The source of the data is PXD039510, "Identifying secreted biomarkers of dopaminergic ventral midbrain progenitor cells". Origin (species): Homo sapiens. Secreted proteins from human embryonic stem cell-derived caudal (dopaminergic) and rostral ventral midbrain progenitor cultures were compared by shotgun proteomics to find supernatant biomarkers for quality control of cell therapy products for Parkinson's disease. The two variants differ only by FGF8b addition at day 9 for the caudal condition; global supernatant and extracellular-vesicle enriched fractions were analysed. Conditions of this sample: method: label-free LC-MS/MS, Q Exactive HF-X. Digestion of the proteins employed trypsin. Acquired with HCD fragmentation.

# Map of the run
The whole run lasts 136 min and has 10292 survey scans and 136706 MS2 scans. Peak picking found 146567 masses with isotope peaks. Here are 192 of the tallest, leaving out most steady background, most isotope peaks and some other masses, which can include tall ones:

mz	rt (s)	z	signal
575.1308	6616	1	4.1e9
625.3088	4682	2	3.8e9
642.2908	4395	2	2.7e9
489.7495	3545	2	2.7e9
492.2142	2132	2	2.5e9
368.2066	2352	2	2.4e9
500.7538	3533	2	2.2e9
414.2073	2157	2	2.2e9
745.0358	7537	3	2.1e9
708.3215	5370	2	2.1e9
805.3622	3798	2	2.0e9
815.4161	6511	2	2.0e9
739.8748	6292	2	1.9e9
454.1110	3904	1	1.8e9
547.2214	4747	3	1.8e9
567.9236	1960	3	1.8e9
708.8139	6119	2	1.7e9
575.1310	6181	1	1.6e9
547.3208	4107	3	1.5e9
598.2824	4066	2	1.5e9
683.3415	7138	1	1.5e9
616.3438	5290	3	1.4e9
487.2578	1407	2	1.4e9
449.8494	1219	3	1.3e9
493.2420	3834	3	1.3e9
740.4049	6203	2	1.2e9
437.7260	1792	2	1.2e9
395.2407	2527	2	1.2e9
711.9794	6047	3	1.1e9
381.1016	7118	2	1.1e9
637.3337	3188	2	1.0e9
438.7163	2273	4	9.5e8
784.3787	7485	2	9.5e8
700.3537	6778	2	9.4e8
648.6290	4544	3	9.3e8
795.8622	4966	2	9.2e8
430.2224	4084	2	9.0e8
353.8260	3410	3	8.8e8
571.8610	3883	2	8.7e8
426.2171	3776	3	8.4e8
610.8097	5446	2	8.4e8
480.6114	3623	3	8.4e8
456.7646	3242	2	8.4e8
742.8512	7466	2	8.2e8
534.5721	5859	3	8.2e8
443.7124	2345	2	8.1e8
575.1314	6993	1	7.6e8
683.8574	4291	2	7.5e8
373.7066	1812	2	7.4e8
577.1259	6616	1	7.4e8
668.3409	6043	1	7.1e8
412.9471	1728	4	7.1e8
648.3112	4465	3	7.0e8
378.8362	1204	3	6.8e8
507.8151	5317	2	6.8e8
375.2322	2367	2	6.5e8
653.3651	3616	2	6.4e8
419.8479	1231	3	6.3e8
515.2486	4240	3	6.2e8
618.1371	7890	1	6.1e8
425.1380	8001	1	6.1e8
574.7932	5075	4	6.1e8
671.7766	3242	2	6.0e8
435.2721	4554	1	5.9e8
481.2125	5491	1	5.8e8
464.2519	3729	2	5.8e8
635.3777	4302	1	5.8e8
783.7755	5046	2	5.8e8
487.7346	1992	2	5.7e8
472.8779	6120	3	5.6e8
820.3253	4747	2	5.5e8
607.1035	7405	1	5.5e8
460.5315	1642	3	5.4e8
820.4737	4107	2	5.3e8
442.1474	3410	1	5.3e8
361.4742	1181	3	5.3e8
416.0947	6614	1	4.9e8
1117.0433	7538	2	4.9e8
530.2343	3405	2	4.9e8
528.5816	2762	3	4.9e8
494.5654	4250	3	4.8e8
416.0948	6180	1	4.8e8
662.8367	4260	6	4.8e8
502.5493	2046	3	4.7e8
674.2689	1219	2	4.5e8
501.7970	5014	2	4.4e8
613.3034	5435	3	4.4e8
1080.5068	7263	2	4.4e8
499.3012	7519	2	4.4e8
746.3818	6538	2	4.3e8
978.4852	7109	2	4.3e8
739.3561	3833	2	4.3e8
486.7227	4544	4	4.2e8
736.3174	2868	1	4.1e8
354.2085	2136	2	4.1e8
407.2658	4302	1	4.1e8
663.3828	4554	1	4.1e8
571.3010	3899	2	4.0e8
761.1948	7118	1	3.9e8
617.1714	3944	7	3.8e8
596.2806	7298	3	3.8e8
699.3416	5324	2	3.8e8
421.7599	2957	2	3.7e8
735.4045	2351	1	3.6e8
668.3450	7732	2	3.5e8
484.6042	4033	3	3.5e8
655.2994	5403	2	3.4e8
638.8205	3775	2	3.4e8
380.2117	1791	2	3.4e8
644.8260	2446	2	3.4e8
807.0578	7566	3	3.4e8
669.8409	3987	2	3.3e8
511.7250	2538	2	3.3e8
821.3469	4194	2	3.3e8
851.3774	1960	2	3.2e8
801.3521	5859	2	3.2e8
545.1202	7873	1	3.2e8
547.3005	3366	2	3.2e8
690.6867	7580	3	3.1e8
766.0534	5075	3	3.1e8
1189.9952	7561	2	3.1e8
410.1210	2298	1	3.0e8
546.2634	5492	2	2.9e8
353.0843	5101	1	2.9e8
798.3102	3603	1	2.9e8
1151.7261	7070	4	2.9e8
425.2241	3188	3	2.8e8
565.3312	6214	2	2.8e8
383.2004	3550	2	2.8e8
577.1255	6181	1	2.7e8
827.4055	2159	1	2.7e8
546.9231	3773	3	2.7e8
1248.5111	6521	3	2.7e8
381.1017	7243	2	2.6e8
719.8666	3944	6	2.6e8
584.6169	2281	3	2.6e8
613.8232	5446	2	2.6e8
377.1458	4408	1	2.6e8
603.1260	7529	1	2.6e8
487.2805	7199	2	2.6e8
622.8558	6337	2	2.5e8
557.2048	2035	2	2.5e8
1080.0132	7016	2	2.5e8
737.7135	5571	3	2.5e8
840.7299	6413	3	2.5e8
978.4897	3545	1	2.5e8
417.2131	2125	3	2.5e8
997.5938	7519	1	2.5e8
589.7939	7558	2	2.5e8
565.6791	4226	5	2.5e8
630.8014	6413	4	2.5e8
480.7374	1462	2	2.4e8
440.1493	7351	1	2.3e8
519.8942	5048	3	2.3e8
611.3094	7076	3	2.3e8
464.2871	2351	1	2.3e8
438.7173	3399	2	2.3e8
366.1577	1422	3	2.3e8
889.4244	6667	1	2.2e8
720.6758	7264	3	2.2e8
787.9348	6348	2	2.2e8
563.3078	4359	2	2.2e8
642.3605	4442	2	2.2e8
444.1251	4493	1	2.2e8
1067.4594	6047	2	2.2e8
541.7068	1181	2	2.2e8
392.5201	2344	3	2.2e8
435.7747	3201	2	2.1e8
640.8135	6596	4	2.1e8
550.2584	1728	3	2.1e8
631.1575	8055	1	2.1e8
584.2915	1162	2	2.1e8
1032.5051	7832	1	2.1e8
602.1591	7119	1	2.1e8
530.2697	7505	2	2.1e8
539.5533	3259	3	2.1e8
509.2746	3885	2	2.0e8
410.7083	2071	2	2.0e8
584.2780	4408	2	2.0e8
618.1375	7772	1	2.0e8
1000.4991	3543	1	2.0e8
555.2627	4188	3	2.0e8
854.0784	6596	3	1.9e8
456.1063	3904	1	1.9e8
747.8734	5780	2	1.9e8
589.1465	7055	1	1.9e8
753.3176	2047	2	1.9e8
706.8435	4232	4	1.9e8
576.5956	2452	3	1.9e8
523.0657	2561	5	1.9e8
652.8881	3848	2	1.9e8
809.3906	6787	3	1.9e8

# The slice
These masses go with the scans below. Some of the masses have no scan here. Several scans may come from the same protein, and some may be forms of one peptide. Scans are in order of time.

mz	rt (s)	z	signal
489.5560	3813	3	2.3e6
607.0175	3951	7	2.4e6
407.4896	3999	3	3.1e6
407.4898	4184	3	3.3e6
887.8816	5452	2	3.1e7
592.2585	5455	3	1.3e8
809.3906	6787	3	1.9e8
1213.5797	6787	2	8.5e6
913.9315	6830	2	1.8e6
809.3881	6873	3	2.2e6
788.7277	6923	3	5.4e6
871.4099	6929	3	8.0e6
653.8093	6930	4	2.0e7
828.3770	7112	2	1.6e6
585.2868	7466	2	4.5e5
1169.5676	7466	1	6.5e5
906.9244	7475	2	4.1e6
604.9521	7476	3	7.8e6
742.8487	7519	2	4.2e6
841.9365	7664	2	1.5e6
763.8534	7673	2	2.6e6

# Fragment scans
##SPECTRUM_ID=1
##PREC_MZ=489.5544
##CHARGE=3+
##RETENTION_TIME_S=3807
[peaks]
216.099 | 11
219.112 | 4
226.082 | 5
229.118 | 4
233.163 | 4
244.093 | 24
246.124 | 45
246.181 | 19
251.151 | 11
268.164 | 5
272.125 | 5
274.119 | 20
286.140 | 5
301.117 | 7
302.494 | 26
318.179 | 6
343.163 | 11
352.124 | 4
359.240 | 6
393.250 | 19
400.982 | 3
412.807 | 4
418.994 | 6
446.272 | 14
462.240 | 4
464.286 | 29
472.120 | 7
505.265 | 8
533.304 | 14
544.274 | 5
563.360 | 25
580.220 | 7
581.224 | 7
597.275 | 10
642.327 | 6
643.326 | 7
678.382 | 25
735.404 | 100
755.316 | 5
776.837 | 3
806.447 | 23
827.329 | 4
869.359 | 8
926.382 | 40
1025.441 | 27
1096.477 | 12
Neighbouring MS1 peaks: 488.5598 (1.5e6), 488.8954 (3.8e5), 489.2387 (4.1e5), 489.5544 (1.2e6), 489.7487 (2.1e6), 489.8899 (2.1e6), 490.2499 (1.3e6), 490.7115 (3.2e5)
Peak labels: 359.240 -> y3 +ALR, 446.272 -> y4 +S, 533.304 -> y5 +S, 755.316 -> y6 +C[+119.0041], 869.359 -> y7 +N, 926.382 -> y8 +G, 1025.441 -> y9 +V, 597.275 -> y11 2+ +PA, 274.119 -> b2 +SW, 246.124 -> a2, 268.164 -> internal PAV
Peptide candidates: {"SWPAVGNC[+119.0041]SSALR": "probable"}
Source protein: Hemopexin (HPX, P02790)

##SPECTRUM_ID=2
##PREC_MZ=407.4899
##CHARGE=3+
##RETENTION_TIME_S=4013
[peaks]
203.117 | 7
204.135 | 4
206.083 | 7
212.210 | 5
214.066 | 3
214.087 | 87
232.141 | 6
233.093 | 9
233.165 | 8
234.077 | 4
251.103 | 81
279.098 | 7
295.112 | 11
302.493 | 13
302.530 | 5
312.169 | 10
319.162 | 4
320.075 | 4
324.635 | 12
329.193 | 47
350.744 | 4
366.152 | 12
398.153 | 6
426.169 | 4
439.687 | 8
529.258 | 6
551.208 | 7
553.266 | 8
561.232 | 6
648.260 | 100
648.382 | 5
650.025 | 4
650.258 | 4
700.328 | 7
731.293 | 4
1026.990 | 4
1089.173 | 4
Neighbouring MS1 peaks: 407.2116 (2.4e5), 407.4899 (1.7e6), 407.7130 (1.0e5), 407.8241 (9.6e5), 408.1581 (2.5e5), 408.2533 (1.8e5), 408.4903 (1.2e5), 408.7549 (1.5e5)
Peak labels: 232.141 -> y2 +GR, 329.193 -> y3 +P, 551.208 -> y4 +C[+119.0041], 648.260 -> y5 +P, 324.635 -> y5 2+, 398.153 -> y6 2+ +M[+15.9949], 279.098 -> b2 +DY, 426.169 -> b3 +F, 312.169 -> y3-NH3, 366.152 -> y6-CH4SO 2+, 251.103 -> a2, 295.112 -> internal FM[+15.9949], 320.075 -> internal PC[+119.0041]
Peptide candidates: {"DYFM[+15.9949]PC[+119.0041]PGR": "probable"}
Source protein: Hemopexin (HPX, P02790)

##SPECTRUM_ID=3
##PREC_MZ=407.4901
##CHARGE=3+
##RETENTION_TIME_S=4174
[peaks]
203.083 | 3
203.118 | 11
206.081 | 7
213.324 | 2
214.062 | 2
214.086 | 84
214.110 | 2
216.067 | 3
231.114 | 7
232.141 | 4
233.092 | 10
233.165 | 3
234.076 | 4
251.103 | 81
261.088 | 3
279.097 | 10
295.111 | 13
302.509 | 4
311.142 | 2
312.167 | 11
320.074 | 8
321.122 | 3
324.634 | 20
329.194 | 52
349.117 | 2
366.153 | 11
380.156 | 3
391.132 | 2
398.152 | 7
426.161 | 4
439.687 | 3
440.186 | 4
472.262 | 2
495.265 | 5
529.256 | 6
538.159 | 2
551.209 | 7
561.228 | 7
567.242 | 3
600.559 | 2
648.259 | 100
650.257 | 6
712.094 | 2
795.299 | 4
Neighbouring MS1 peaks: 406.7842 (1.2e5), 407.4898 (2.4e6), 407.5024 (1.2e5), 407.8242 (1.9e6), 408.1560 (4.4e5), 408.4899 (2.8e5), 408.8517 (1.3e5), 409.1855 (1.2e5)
The same precursor as scan 2, but 3 min later. Shared peaks include that scan's b2, b3, y2, y3, y4, y5, y5 2+ and y6 2+.
Peak labels: 232.141 -> y2 +GR, 329.194 -> y3 +P, 551.209 -> y4 +C[+119.0041], 648.259 -> y5 +P, 324.634 -> y5 2+, 795.299 -> y6 +M[+15.9949], 398.152 -> y6 2+, 279.097 -> b2 +DY, 426.161 -> b3 +F, 312.167 -> y3-NH3, 366.153 -> y6-CH4SO 2+, 261.088 -> b2-H2O, 251.103 -> a2, 295.111 -> internal FM[+15.9949], 311.142 -> internal YF, 320.074 -> internal PC[+119.0041]
Peptide candidates: {"DYFM[+15.9949]PC[+119.0041]PGR": "probable"}
Source protein: Hemopexin (HPX, P02790)

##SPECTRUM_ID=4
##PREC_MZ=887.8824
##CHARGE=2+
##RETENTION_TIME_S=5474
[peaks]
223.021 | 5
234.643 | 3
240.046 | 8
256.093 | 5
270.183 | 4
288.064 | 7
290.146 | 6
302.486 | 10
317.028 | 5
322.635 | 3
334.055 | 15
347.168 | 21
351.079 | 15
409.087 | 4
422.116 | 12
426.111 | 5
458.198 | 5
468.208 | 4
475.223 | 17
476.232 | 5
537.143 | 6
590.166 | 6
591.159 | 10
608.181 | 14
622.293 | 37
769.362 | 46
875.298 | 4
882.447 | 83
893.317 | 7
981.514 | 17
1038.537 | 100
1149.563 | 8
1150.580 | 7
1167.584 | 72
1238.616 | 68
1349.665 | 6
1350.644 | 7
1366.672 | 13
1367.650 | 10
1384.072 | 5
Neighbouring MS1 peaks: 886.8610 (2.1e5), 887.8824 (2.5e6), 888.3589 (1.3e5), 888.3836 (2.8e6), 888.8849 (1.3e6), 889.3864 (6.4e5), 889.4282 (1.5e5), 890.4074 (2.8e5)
Peak labels: 290.146 -> y2 +DR, 347.168 -> y3 +G, 475.223 -> y4 +Q, 622.293 -> y5 +F, 769.362 -> y6 +F, 882.447 -> y7 +L, 981.514 -> y8 +V, 1038.537 -> y9 +G, 1167.584 -> y10 +E, 1238.616 -> y11 +A, 1366.672 -> y12 +Q, 409.087 -> b3 +GEC[+119.0041], 537.143 -> b4 +Q, 608.181 -> b5 +A, 893.317 -> b8 +EGV, 458.198 -> y4-NH3, 1149.563 -> y10-H2O, 590.166 -> b5-H2O, 591.159 -> b5-NH3, 875.298 -> b8-H2O, 270.183 -> internal GVL, 351.079 -> internal C[+119.0041]Q, 422.116 -> internal C[+119.0041]QA
Peptide candidates: {"GEC[+119.0041]QAEGVLFFQGDR": "probable"}
Source protein: Hemopexin (HPX, P02790)

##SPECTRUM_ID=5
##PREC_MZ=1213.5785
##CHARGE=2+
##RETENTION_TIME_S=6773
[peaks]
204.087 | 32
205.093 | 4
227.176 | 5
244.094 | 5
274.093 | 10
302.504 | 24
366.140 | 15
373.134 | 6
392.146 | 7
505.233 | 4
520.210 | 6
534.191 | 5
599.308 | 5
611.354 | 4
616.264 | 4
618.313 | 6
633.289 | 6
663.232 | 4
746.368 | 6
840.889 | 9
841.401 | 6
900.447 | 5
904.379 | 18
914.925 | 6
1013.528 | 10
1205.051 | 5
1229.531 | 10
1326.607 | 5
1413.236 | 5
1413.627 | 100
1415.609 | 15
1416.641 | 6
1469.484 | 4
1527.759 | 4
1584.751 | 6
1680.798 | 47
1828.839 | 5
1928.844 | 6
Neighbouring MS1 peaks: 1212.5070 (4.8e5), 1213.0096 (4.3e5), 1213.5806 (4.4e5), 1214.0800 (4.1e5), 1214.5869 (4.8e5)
Peak labels: 534.191 -> y3 +C[+119.0041]HR, 663.232 -> y4 +E, 904.379 -> y7 +AAV, 1229.531 -> y10 +PLD, 1413.627 -> y12 +PS, 1680.798 -> y15 +PGI, 840.889 -> y15 2+, 227.176 -> b2 +LL, 599.308 -> b5 +QDE, 746.368 -> b6 +F, 900.447 -> b8 +PG, 1013.528 -> b9 +I, 1205.051 -> prec-NH3 2+, 244.094 -> internal QD, 373.134 -> internal QDE, 392.146 -> internal DEF
Peptide candidates: {"LLQDEFPGIPSPLDAAVEC[+119.0041]HR": "possible"}
Source protein: Hemopexin (HPX, P02790), if the peptide is right

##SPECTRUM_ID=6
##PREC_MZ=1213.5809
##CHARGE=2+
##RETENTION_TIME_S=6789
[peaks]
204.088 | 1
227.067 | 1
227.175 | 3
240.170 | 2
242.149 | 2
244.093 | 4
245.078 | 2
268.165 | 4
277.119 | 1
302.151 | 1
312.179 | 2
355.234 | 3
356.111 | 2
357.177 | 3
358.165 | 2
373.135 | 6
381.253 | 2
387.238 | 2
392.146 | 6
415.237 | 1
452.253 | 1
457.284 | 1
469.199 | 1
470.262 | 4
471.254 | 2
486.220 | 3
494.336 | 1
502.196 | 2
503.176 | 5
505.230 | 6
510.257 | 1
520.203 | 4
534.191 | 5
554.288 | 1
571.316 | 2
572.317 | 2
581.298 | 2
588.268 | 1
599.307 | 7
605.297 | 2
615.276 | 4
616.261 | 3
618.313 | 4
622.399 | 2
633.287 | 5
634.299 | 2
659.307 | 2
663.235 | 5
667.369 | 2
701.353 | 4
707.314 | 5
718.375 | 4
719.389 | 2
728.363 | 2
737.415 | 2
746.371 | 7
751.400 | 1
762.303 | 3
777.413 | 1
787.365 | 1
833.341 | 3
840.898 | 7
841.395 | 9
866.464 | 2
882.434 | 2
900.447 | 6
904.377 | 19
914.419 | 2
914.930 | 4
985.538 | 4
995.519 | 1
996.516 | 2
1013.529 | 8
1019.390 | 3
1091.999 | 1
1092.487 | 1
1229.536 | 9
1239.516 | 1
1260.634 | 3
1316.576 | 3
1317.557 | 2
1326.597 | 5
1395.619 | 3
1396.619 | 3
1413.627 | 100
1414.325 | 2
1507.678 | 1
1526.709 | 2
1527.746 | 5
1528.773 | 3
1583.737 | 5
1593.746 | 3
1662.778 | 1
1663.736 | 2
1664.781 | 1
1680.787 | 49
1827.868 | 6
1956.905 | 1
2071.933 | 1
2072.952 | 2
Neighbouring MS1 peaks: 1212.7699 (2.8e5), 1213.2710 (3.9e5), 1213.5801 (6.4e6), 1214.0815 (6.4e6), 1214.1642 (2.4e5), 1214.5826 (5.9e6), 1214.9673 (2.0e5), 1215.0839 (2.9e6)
Peak labels: 312.179 -> y2 +HR, 534.191 -> y3 +C[+119.0041], 663.235 -> y4 +E, 762.303 -> y5 +V, 833.341 -> y6 +A, 904.377 -> y7 +A, 1229.536 -> y10 +PLD, 615.276 -> y10 2+, 1316.576 -> y11 +S, 1413.627 -> y12 +P, 707.314 -> y12 2+, 1526.709 -> y13 +I, 1583.737 -> y14 +G, 1680.787 -> y15 +P, 840.898 -> y15 2+, 1827.868 -> y16 +F, 914.419 -> y16 2+, 1956.905 -> y17 +E, 2071.933 -> y18 +D, 227.175 -> b2 +LL, 355.234 -> b3 +Q, 470.262 -> b4 +D, 599.307 -> b5 +E, 746.371 -> b6 +F, 900.447 -> b8 +PG, 1013.529 -> b9 +I, 1395.619 -> y12-H2O, 1662.778 -> y15-H2O, 452.253 -> b4-H2O, 581.298 -> b5-H2O, 728.363 -> b6-H2O, 882.434 -> b8-H2O, 995.519 -> b9-H2O, 996.516 -> b9-NH3, 718.375 -> a6, 985.538 -> a9, 227.067 -> internal DE-H2O, 242.149 -> internal LQ, 244.093 -> internal QD, 245.078 -> internal DE, 268.165 -> internal PGI, 277.119 -> internal EF, 302.151 -> internal FPG, 357.177 -> internal LQD, 373.135 -> internal QDE, 392.146 -> internal DEF, 415.237 -> internal FPGI, 486.220 -> internal LQDE, 510.257 -> internal PSPLD, 520.203 -> internal QDEF, 841.395 -> y15 2+ isotope, 1396.619 -> y12-H2O isotope, 2072.952 -> y18 isotope
Peptide candidates: {"LLQDEFPGIPSPLDAAVEC[+119.0041]HR": "probable"}
Source protein: Hemopexin (HPX, P02790)

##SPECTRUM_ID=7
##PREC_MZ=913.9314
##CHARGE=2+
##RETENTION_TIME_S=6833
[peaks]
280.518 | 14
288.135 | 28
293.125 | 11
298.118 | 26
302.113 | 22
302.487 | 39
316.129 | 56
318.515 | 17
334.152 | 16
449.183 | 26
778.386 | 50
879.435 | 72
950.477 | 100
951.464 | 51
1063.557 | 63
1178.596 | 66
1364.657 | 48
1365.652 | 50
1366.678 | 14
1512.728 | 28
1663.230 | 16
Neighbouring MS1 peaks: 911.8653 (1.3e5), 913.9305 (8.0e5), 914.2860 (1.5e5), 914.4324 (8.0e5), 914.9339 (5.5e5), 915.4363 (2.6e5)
Peak labels: 778.386 -> y6, 879.435 -> y7 +T, 950.477 -> y8 +A, 1063.557 -> y9 +L, 1178.596 -> y10 +D, 1364.657 -> y11 +W, 316.129 -> b2 +EW, 298.118 -> b2-H2O, 288.135 -> a2, 302.113 -> internal WD, 334.152 -> internal WF, 449.183 -> internal FWD, 1365.652 -> y11 isotope
Peptide candidates: {"EWFWDLATGTMK[+57.0215]ER": "possible", "EWFWDLATGTM[+57.0215]KER": "unlikely"}
These differ only in where the modification sits.
Source protein: Hemopexin (HPX, P02790), if the peptide is right

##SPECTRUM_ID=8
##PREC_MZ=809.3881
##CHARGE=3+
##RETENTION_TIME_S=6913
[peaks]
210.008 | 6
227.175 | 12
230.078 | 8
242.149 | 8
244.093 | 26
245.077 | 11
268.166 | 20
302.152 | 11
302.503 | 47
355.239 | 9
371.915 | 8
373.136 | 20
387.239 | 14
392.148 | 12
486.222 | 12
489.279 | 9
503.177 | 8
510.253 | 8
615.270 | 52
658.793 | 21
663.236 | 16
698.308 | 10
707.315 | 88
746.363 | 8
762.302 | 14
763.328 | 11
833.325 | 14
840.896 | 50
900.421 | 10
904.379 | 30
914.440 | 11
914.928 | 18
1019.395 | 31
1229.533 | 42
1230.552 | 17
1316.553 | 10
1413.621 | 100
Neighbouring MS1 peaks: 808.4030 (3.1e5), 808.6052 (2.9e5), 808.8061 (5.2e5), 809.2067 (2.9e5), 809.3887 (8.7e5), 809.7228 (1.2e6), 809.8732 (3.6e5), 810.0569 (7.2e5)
The same neutral mass as scan 6, in a different charge state, but 2 min later. Shared peaks include that scan's y7, y10, y10 2+, y11, y12, y12 2+, y15 2+ and y16 2+.
Peak labels: 663.236 -> y4, 762.302 -> y5 +V, 833.325 -> y6 +A, 904.379 -> y7 +A, 1019.395 -> y8 +D, 1229.533 -> y10 +PL, 615.270 -> y10 2+, 1316.553 -> y11 +S, 658.793 -> y11 2+, 1413.621 -> y12 +P, 707.315 -> y12 2+, 840.896 -> y15 2+ +PGI, 914.440 -> y16 2+ +F, 227.175 -> b2 +LL, 355.239 -> b3 +Q, 746.363 -> b6 +DEF, 373.136 -> y5-NH3 2+, 698.308 -> y12-H2O 2+, 242.149 -> internal LQ, 244.093 -> internal QD, 245.077 -> internal DE, 268.166 -> internal PGI, 302.152 -> internal FPG, 392.148 -> internal DEF, 486.222 -> internal LQDE, 510.253 -> internal PSPLD
Peptide candidates: {"LLQDEFPGIPSPLDAAVEC[+119.0041]HR": "probable"}
Source protein: Hemopexin (HPX, P02790)

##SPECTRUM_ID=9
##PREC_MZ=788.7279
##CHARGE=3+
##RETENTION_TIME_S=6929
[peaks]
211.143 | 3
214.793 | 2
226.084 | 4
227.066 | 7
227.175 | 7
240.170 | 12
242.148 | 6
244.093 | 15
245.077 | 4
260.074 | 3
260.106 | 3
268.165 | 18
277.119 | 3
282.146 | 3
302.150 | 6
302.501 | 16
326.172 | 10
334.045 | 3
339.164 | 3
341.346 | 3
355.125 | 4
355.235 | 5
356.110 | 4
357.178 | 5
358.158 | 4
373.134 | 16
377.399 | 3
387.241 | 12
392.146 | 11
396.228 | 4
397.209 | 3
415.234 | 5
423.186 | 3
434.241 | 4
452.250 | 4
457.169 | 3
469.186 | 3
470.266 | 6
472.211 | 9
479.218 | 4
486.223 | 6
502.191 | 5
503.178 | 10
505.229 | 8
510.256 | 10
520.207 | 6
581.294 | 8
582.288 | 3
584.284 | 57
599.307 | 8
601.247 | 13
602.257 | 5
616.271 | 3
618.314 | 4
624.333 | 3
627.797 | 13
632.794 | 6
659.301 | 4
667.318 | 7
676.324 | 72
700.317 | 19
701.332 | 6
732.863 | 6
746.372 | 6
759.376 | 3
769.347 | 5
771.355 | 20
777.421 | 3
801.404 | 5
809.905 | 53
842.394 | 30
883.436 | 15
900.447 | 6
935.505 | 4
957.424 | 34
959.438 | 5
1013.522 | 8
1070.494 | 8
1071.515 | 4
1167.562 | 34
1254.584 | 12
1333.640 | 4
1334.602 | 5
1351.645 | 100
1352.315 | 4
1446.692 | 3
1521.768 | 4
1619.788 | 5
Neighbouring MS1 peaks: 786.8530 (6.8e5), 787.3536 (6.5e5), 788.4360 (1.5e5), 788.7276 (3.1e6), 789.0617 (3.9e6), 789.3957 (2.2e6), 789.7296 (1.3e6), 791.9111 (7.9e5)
Against scan 8, the neutral mass is about 61.98 Da lighter. The peaks in common include that scan's b2, b3 and b6. Moved by the same mass: that scan's y4 to 601.247, y5 to 700.317, y6 to 771.355, y7 to 842.394, y8 to 957.424.
Peak labels: 472.211 -> y3 +C[+57.0215]HR, 601.247 -> y4 +E, 700.317 -> y5 +V, 771.355 -> y6 +A, 842.394 -> y7 +A, 957.424 -> y8 +D, 479.218 -> y8 2+, 1070.494 -> y9 +L, 1167.562 -> y10 +P, 584.284 -> y10 2+, 1254.584 -> y11 +S, 627.797 -> y11 2+, 1351.645 -> y12 +P, 676.324 -> y12 2+, 732.863 -> y13 2+ +I, 1521.768 -> y14 +G, 809.905 -> y15 2+ +P, 883.436 -> y16 2+ +F, 227.175 -> b2 +LL, 355.235 -> b3 +Q, 470.266 -> b4 +D, 599.307 -> b5 +E, 746.372 -> b6 +F, 900.447 -> b8 +PG, 1013.522 -> b9 +I, 1333.640 -> y12-H2O, 1334.602 -> y12-NH3, 667.318 -> y12-H2O 2+, 1446.692 -> y13-H2O, 801.404 -> y15-NH3 2+, 452.250 -> b4-H2O, 581.294 -> b5-H2O, 582.288 -> b5-NH3, 211.143 -> internal IP, 227.066 -> internal DE-H2O, 242.148 -> internal LQ, 244.093 -> internal QD, 245.077 -> internal DE, 268.165 -> internal PGI, 277.119 -> internal EF, 282.146 -> internal PSP, 302.150 -> internal FPG, 326.172 -> internal PLD, 355.125 -> internal QDE-H2O, 357.178 -> internal LQD, 373.134 -> internal QDE, 392.146 -> internal DEF, 397.209 -> internal PLDA, 415.234 -> internal FPGI, 486.223 -> internal LQDE, 510.256 -> internal PSPLD, 520.207 -> internal QDEF
Peptide candidates: {"LLQDEFPGIPSPLDAAVEC[+57.0215]HR": "confident"}
Source protein: Hemopexin (HPX, P02790)

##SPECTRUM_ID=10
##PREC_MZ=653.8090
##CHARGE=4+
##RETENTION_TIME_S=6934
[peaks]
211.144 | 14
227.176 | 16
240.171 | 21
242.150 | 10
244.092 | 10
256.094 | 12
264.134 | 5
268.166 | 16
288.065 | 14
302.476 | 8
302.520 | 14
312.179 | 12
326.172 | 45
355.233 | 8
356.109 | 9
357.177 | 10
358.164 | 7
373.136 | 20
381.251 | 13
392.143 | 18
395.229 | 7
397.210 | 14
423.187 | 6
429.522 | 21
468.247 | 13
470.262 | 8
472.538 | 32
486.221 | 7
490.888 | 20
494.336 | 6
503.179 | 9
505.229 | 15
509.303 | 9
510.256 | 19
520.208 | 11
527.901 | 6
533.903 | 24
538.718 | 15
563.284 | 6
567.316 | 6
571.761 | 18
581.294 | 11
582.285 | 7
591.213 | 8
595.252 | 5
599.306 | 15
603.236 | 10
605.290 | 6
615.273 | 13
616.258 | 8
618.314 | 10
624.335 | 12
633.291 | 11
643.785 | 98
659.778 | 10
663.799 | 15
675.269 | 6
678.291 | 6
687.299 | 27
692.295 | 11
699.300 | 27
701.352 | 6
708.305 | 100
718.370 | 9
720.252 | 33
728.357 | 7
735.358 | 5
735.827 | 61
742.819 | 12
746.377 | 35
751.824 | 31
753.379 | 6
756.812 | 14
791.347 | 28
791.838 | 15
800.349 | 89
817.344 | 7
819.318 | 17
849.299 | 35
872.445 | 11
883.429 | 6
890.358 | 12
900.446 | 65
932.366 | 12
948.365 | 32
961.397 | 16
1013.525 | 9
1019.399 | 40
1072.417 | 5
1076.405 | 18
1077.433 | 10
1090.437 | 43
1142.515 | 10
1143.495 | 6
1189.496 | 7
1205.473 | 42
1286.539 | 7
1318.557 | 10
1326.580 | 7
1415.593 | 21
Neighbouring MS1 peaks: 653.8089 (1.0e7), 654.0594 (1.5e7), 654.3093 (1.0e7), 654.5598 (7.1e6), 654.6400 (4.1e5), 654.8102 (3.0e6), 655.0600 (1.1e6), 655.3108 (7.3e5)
Compared with scan 9, this peptide measures about 248.05 Da heavier. The peaks in common include scan 9's b2, b3, b4, b5, b6, b8 and b9. Moved by the same mass: scan 9's y3 to 720.252, y4 to 849.299, y5 to 948.365, y6 to 1019.399, y7 to 1090.437.
Peak labels: 312.179 -> y2 +HR, 720.252 -> y3 +C[+305.0682], 849.299 -> y4 +E, 948.365 -> y5 +V, 1019.399 -> y6 +A, 1090.437 -> y7 +A, 1205.473 -> y8 +D, 603.236 -> y8 2+, 1318.557 -> y9 +L, 659.778 -> y9 2+, 1415.593 -> y10 +P, 708.305 -> y10 2+, 472.538 -> y10 3+, 751.824 -> y11 2+ +S, 800.349 -> y12 2+ +P, 533.903 -> y12 3+, 227.176 -> b2 +LL, 355.233 -> b3 +Q, 470.262 -> b4 +D, 599.306 -> b5 +E, 746.377 -> b6 +F, 900.446 -> b8 +PG, 1013.525 -> b9 +I, 1072.417 -> y7-H2O, 699.300 -> y10-H2O 2+, 742.819 -> y11-H2O 2+, 791.347 -> y12-H2O 2+, 791.838 -> y12-NH3 2+, 581.294 -> b5-H2O, 582.285 -> b5-NH3, 728.357 -> b6-H2O, 883.429 -> b8-NH3, 211.144 -> internal IP, 242.150 -> internal LQ, 244.092 -> internal QD, 268.166 -> internal PGI, 326.172 -> internal PLD, 357.177 -> internal LQD, 373.136 -> internal QDE, 392.143 -> internal DEF, 395.229 -> internal IPSP, 397.210 -> internal PLDA, 468.247 -> internal PLDAA, 486.221 -> internal LQDE, 510.256 -> internal PSPLD, 520.208 -> internal QDEF, 567.316 -> internal PLDAAV
Peptide candidates: {"LLQDEFPGIPSPLDAAVEC[+305.0682]HR": "probable"}
Source protein: Hemopexin (HPX, P02790)

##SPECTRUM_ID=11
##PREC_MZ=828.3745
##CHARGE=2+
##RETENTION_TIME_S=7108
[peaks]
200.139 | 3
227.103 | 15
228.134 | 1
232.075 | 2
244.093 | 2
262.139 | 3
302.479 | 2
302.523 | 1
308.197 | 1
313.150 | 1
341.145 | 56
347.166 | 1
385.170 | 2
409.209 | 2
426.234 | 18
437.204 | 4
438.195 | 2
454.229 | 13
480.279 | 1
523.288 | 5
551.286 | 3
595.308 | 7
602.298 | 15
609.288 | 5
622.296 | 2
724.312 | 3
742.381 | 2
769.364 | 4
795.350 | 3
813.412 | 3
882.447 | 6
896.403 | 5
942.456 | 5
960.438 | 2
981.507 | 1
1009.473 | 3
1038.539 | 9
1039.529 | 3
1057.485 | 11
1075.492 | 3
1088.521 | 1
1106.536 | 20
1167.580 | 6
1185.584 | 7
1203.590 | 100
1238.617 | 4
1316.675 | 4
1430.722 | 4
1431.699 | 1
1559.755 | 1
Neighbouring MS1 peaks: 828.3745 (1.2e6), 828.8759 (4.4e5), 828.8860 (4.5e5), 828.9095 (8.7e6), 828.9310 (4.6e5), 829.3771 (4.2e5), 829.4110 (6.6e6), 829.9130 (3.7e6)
Relative to scan 4, this peptide measures about 119.02 Da lighter. The peaks in common include scan 4's y3, y5, y6, y7, y8, y9, y10 and y11.
Peak labels: 347.166 -> y3 +GDR, 622.296 -> y5 +FQ, 769.364 -> y6 +F, 882.447 -> y7 +L, 981.507 -> y8 +V, 1038.539 -> y9 +G, 1167.580 -> y10 +E, 1238.617 -> y11 +A
Peptide candidates: {"GECQAEGVLFFQGDR": "probable"}
Source protein: Hemopexin (HPX, P02790)

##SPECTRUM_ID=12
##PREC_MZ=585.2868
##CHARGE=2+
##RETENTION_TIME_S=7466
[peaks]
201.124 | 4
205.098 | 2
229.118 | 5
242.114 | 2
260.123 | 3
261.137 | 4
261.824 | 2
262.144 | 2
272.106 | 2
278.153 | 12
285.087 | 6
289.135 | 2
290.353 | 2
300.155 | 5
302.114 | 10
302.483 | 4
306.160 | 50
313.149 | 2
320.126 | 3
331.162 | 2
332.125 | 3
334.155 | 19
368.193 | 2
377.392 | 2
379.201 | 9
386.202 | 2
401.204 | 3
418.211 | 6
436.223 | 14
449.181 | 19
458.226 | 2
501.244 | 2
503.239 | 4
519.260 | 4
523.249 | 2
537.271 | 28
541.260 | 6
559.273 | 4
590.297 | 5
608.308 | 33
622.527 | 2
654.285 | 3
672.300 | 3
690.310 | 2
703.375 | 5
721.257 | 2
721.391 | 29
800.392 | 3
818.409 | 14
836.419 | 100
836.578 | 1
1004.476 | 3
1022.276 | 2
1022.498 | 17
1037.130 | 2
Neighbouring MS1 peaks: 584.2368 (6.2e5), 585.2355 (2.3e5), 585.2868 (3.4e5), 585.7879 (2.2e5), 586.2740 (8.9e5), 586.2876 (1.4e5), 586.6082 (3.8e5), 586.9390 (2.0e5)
Peak labels: 278.153 -> y2 +MK, 379.201 -> y3 +T, 436.223 -> y4 +G, 537.271 -> y5 +T, 608.308 -> y6 +A, 721.391 -> y7 +L, 836.419 -> y8 +D, 1022.498 -> y9 +W, 334.155 -> b2 +FW, 449.181 -> b3 +D, 418.211 -> y4-H2O, 519.260 -> y5-H2O, 590.297 -> y6-H2O, 703.375 -> y7-H2O, 818.409 -> y8-H2O, 503.239 -> y9-NH3 2+, 306.160 -> a2, 201.124 -> internal DL-CO, 229.118 -> internal DL, 242.114 -> internal TGT-H2O, 260.123 -> internal TGT, 300.155 -> internal DLA, 302.114 -> internal WD, 331.162 -> internal ATGT, 401.204 -> internal DLAT
Peptide candidates: {"FWDLATGTMK": "confident"}
Source protein: Hemopexin (HPX, P02790)

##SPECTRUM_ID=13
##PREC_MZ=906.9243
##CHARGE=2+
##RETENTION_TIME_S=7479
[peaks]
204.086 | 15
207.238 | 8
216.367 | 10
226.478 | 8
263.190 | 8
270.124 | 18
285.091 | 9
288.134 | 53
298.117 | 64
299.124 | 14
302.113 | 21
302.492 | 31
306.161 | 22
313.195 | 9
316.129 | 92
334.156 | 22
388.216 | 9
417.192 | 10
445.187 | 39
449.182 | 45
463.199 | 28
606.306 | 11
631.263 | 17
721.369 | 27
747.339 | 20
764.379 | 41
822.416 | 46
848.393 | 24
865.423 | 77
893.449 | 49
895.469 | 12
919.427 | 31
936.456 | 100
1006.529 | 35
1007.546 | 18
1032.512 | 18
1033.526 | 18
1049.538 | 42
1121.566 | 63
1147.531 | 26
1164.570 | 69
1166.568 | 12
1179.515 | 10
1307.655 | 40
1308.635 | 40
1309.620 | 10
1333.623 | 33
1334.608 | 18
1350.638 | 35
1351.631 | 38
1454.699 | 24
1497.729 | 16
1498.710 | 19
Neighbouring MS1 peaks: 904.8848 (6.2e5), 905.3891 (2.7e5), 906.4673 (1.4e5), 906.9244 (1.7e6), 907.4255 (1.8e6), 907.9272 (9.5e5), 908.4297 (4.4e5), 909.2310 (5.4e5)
Peak labels: 606.306 -> y4, 764.379 -> y6 +GT, 865.423 -> y7 +T, 936.456 -> y8 +A, 1049.538 -> y9 +L, 1164.570 -> y10 +D, 1350.638 -> y11 +W, 1497.729 -> y12 +F, 316.129 -> b2 +EW, 463.199 -> b3 +F, 747.339 -> y6-NH3, 848.393 -> y7-NH3, 919.427 -> y8-NH3, 1032.512 -> y9-NH3, 1147.531 -> y10-NH3, 1333.623 -> y11-NH3, 298.117 -> b2-H2O, 445.187 -> b3-H2O, 631.263 -> b4-H2O, 288.134 -> a2, 302.113 -> internal WD, 306.161 -> internal WF-CO, 334.156 -> internal WF, 449.182 -> internal FWD, 1351.631 -> y11 isotope
Peptide candidates: {"EWFWDLATGTMK[+43.0058]ER": "probable"}
Source protein: Hemopexin (HPX, P02790)

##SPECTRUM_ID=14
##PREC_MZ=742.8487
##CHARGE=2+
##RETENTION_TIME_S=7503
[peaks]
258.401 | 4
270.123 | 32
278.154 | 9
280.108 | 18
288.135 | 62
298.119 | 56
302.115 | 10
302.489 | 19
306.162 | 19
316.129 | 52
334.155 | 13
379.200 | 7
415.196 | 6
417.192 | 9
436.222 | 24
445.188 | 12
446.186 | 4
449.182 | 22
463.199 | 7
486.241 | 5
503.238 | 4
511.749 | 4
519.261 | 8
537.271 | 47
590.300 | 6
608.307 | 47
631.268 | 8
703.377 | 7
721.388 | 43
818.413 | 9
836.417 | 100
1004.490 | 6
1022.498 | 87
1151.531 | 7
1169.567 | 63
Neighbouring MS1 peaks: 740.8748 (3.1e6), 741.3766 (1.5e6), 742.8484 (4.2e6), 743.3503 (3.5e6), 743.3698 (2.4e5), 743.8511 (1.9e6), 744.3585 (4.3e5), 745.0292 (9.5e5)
Against scan 12, the neutral mass is about 315.12 Da heavier. The peaks in common include that scan's y2, y3, y4, y5, y6, y7, y8 and y9.
Peak labels: 278.154 -> y2 +MK, 379.200 -> y3 +T, 436.222 -> y4 +G, 537.271 -> y5 +T, 608.307 -> y6 +A, 721.388 -> y7 +L, 836.417 -> y8 +D, 1022.498 -> y9 +W, 511.749 -> y9 2+, 1169.567 -> y10 +F, 316.129 -> b2 +EW, 463.199 -> b3 +F, 519.261 -> y5-H2O, 590.300 -> y6-H2O, 703.377 -> y7-H2O, 818.413 -> y8-H2O, 1004.490 -> y9-H2O, 503.238 -> y9-NH3 2+, 298.119 -> b2-H2O, 445.188 -> b3-H2O, 631.268 -> b4-H2O, 288.135 -> a2, 302.115 -> internal WD, 306.162 -> internal WF-CO, 334.155 -> internal WF, 415.196 -> internal WDL, 449.182 -> internal FWD
Peptide candidates: {"EWFWDLATGTMK": "confident"}
Source protein: Hemopexin (HPX, P02790)

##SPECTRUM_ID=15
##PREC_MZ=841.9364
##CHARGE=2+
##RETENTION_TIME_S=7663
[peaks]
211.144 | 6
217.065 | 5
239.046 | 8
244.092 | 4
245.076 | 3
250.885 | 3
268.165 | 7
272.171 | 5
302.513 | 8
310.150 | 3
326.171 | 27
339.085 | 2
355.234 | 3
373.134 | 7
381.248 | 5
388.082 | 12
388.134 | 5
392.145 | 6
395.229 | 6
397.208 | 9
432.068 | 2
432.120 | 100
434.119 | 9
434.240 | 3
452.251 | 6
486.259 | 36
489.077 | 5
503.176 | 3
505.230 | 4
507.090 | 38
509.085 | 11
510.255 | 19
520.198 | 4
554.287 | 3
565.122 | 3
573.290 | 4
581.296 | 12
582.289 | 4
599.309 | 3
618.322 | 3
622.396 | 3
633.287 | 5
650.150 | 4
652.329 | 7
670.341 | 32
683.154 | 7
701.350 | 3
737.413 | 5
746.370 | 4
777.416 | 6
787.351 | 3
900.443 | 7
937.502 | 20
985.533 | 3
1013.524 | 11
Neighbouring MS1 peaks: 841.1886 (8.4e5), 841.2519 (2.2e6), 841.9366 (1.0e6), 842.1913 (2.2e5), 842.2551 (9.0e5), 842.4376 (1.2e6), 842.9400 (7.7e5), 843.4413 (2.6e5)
Compared with scan 9, this peptide measures about 681.30 Da lighter. Recurring here: scan 9's b3, b5, b6, b8 and b9. Moved by the same mass: scan 9's y10 to 486.259 (y5 here), y11 to 573.290 (y6 here), y12 to 670.341 (y7 here).
Peak labels: 486.259 -> y5, 573.290 -> y6 +S, 670.341 -> y7 +P, 937.502 -> y10 +PGI, 355.234 -> b3 +LLQ, 599.309 -> b5 +DE, 746.370 -> b6 +F, 900.443 -> b8 +PG, 1013.524 -> b9 +I, 652.329 -> y7-H2O, 452.251 -> b4-H2O, 581.296 -> b5-H2O, 985.533 -> a9, 268.165 -> internal PGI, 326.171 -> internal PLD, 373.134 -> internal QDE, 392.145 -> internal DEF, 395.229 -> internal IPSP, 397.208 -> internal PLDA, 510.255 -> internal PSPLD
Peptide candidates: {"LLQDEFPGIPSPLDAA": "probable"}
Source protein: Hemopexin (HPX, P02790)

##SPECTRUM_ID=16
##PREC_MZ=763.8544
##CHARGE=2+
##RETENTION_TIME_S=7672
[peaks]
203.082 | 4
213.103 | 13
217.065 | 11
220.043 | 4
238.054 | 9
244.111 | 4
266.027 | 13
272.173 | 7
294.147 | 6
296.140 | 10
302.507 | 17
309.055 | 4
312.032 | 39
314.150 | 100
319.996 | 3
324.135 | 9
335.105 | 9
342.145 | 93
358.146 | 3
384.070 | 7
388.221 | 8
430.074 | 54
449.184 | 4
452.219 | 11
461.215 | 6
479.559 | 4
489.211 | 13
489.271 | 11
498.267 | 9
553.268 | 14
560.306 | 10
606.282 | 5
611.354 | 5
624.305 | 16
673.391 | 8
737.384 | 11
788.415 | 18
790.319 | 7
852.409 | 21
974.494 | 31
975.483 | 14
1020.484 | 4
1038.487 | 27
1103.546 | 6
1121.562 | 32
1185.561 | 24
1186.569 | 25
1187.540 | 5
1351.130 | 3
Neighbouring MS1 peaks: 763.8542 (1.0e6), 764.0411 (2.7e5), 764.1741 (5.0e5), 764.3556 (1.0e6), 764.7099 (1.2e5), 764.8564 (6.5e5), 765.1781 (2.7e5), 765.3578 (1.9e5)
Peak labels: 294.147 -> y2 +M[+15.9949]K, 452.219 -> y4 +GT, 553.268 -> y5 +T, 624.305 -> y6 +A, 737.384 -> y7 +L, 852.409 -> y8 +D, 1038.487 -> y9 +W, 1185.561 -> y10 +F, 342.145 -> b2 +[+26.0157]-EW, 489.211 -> b3 +F, 790.319 -> b5 +WD, 388.221 -> y4-CH4SO, 560.306 -> y6-CH4SO, 606.282 -> y6-H2O, 673.391 -> y7-CH4SO, 788.415 -> y8-CH4SO, 974.494 -> y9-CH4SO, 1020.484 -> y9-H2O, 1121.562 -> y10-CH4SO, 324.135 -> b2-H2O, 314.150 -> a2, 461.215 -> a3, 449.184 -> internal FWD, 1186.569 -> y10 isotope
Peptide candidates: {"[+26.0157]-EWFWDLATGTM[+15.9949]K": "probable"}
Source protein: Hemopexin (HPX, P02790)

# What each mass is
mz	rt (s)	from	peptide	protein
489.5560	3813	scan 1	SWPAVGNC[+119.0041]SSALR	HPX
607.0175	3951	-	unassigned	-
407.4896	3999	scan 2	DYFM[+15.9949]PC[+119.0041]PGR	HPX
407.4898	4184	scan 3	DYFM[+15.9949]PC[+119.0041]PGR	HPX
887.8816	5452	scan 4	GEC[+119.0041]QAEGVLFFQGDR	HPX
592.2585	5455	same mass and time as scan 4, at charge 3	GEC[+119.0041]QAEGVLFFQGDR	HPX
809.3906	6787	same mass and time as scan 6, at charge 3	LLQDEFPGIPSPLDAAVEC[+119.0041]HR	HPX
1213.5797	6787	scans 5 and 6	LLQDEFPGIPSPLDAAVEC[+119.0041]HR	HPX
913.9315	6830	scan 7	EWFWDLATGTMK[+57.0215]ER (uncertain)	HPX, if the peptide is right
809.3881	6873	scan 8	LLQDEFPGIPSPLDAAVEC[+119.0041]HR	HPX
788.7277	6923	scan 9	LLQDEFPGIPSPLDAAVEC[+57.0215]HR	HPX
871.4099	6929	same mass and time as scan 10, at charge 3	LLQDEFPGIPSPLDAAVEC[+305.0682]HR	HPX
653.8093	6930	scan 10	LLQDEFPGIPSPLDAAVEC[+305.0682]HR	HPX
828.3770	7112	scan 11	GECQAEGVLFFQGDR	HPX
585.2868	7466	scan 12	FWDLATGTMK	HPX
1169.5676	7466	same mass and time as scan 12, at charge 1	FWDLATGTMK	HPX
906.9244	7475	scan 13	EWFWDLATGTMK[+43.0058]ER	HPX
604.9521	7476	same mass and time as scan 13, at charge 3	EWFWDLATGTMK[+43.0058]ER	HPX
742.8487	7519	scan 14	EWFWDLATGTMK	HPX
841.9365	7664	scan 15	LLQDEFPGIPSPLDAA	HPX
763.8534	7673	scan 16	[+26.0157]-EWFWDLATGTM[+15.9949]K	HPX

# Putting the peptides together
- Scans 1, 2, 3, 4, 6, 8, 9, 10, 11, 12, 13, 14, 15 and 16: 8 peptides of Hemopexin (HPX, P02790). These scans cover residues 131-193 and 226-234 of its 462 residues. Scans 5 and 7 may belong here too.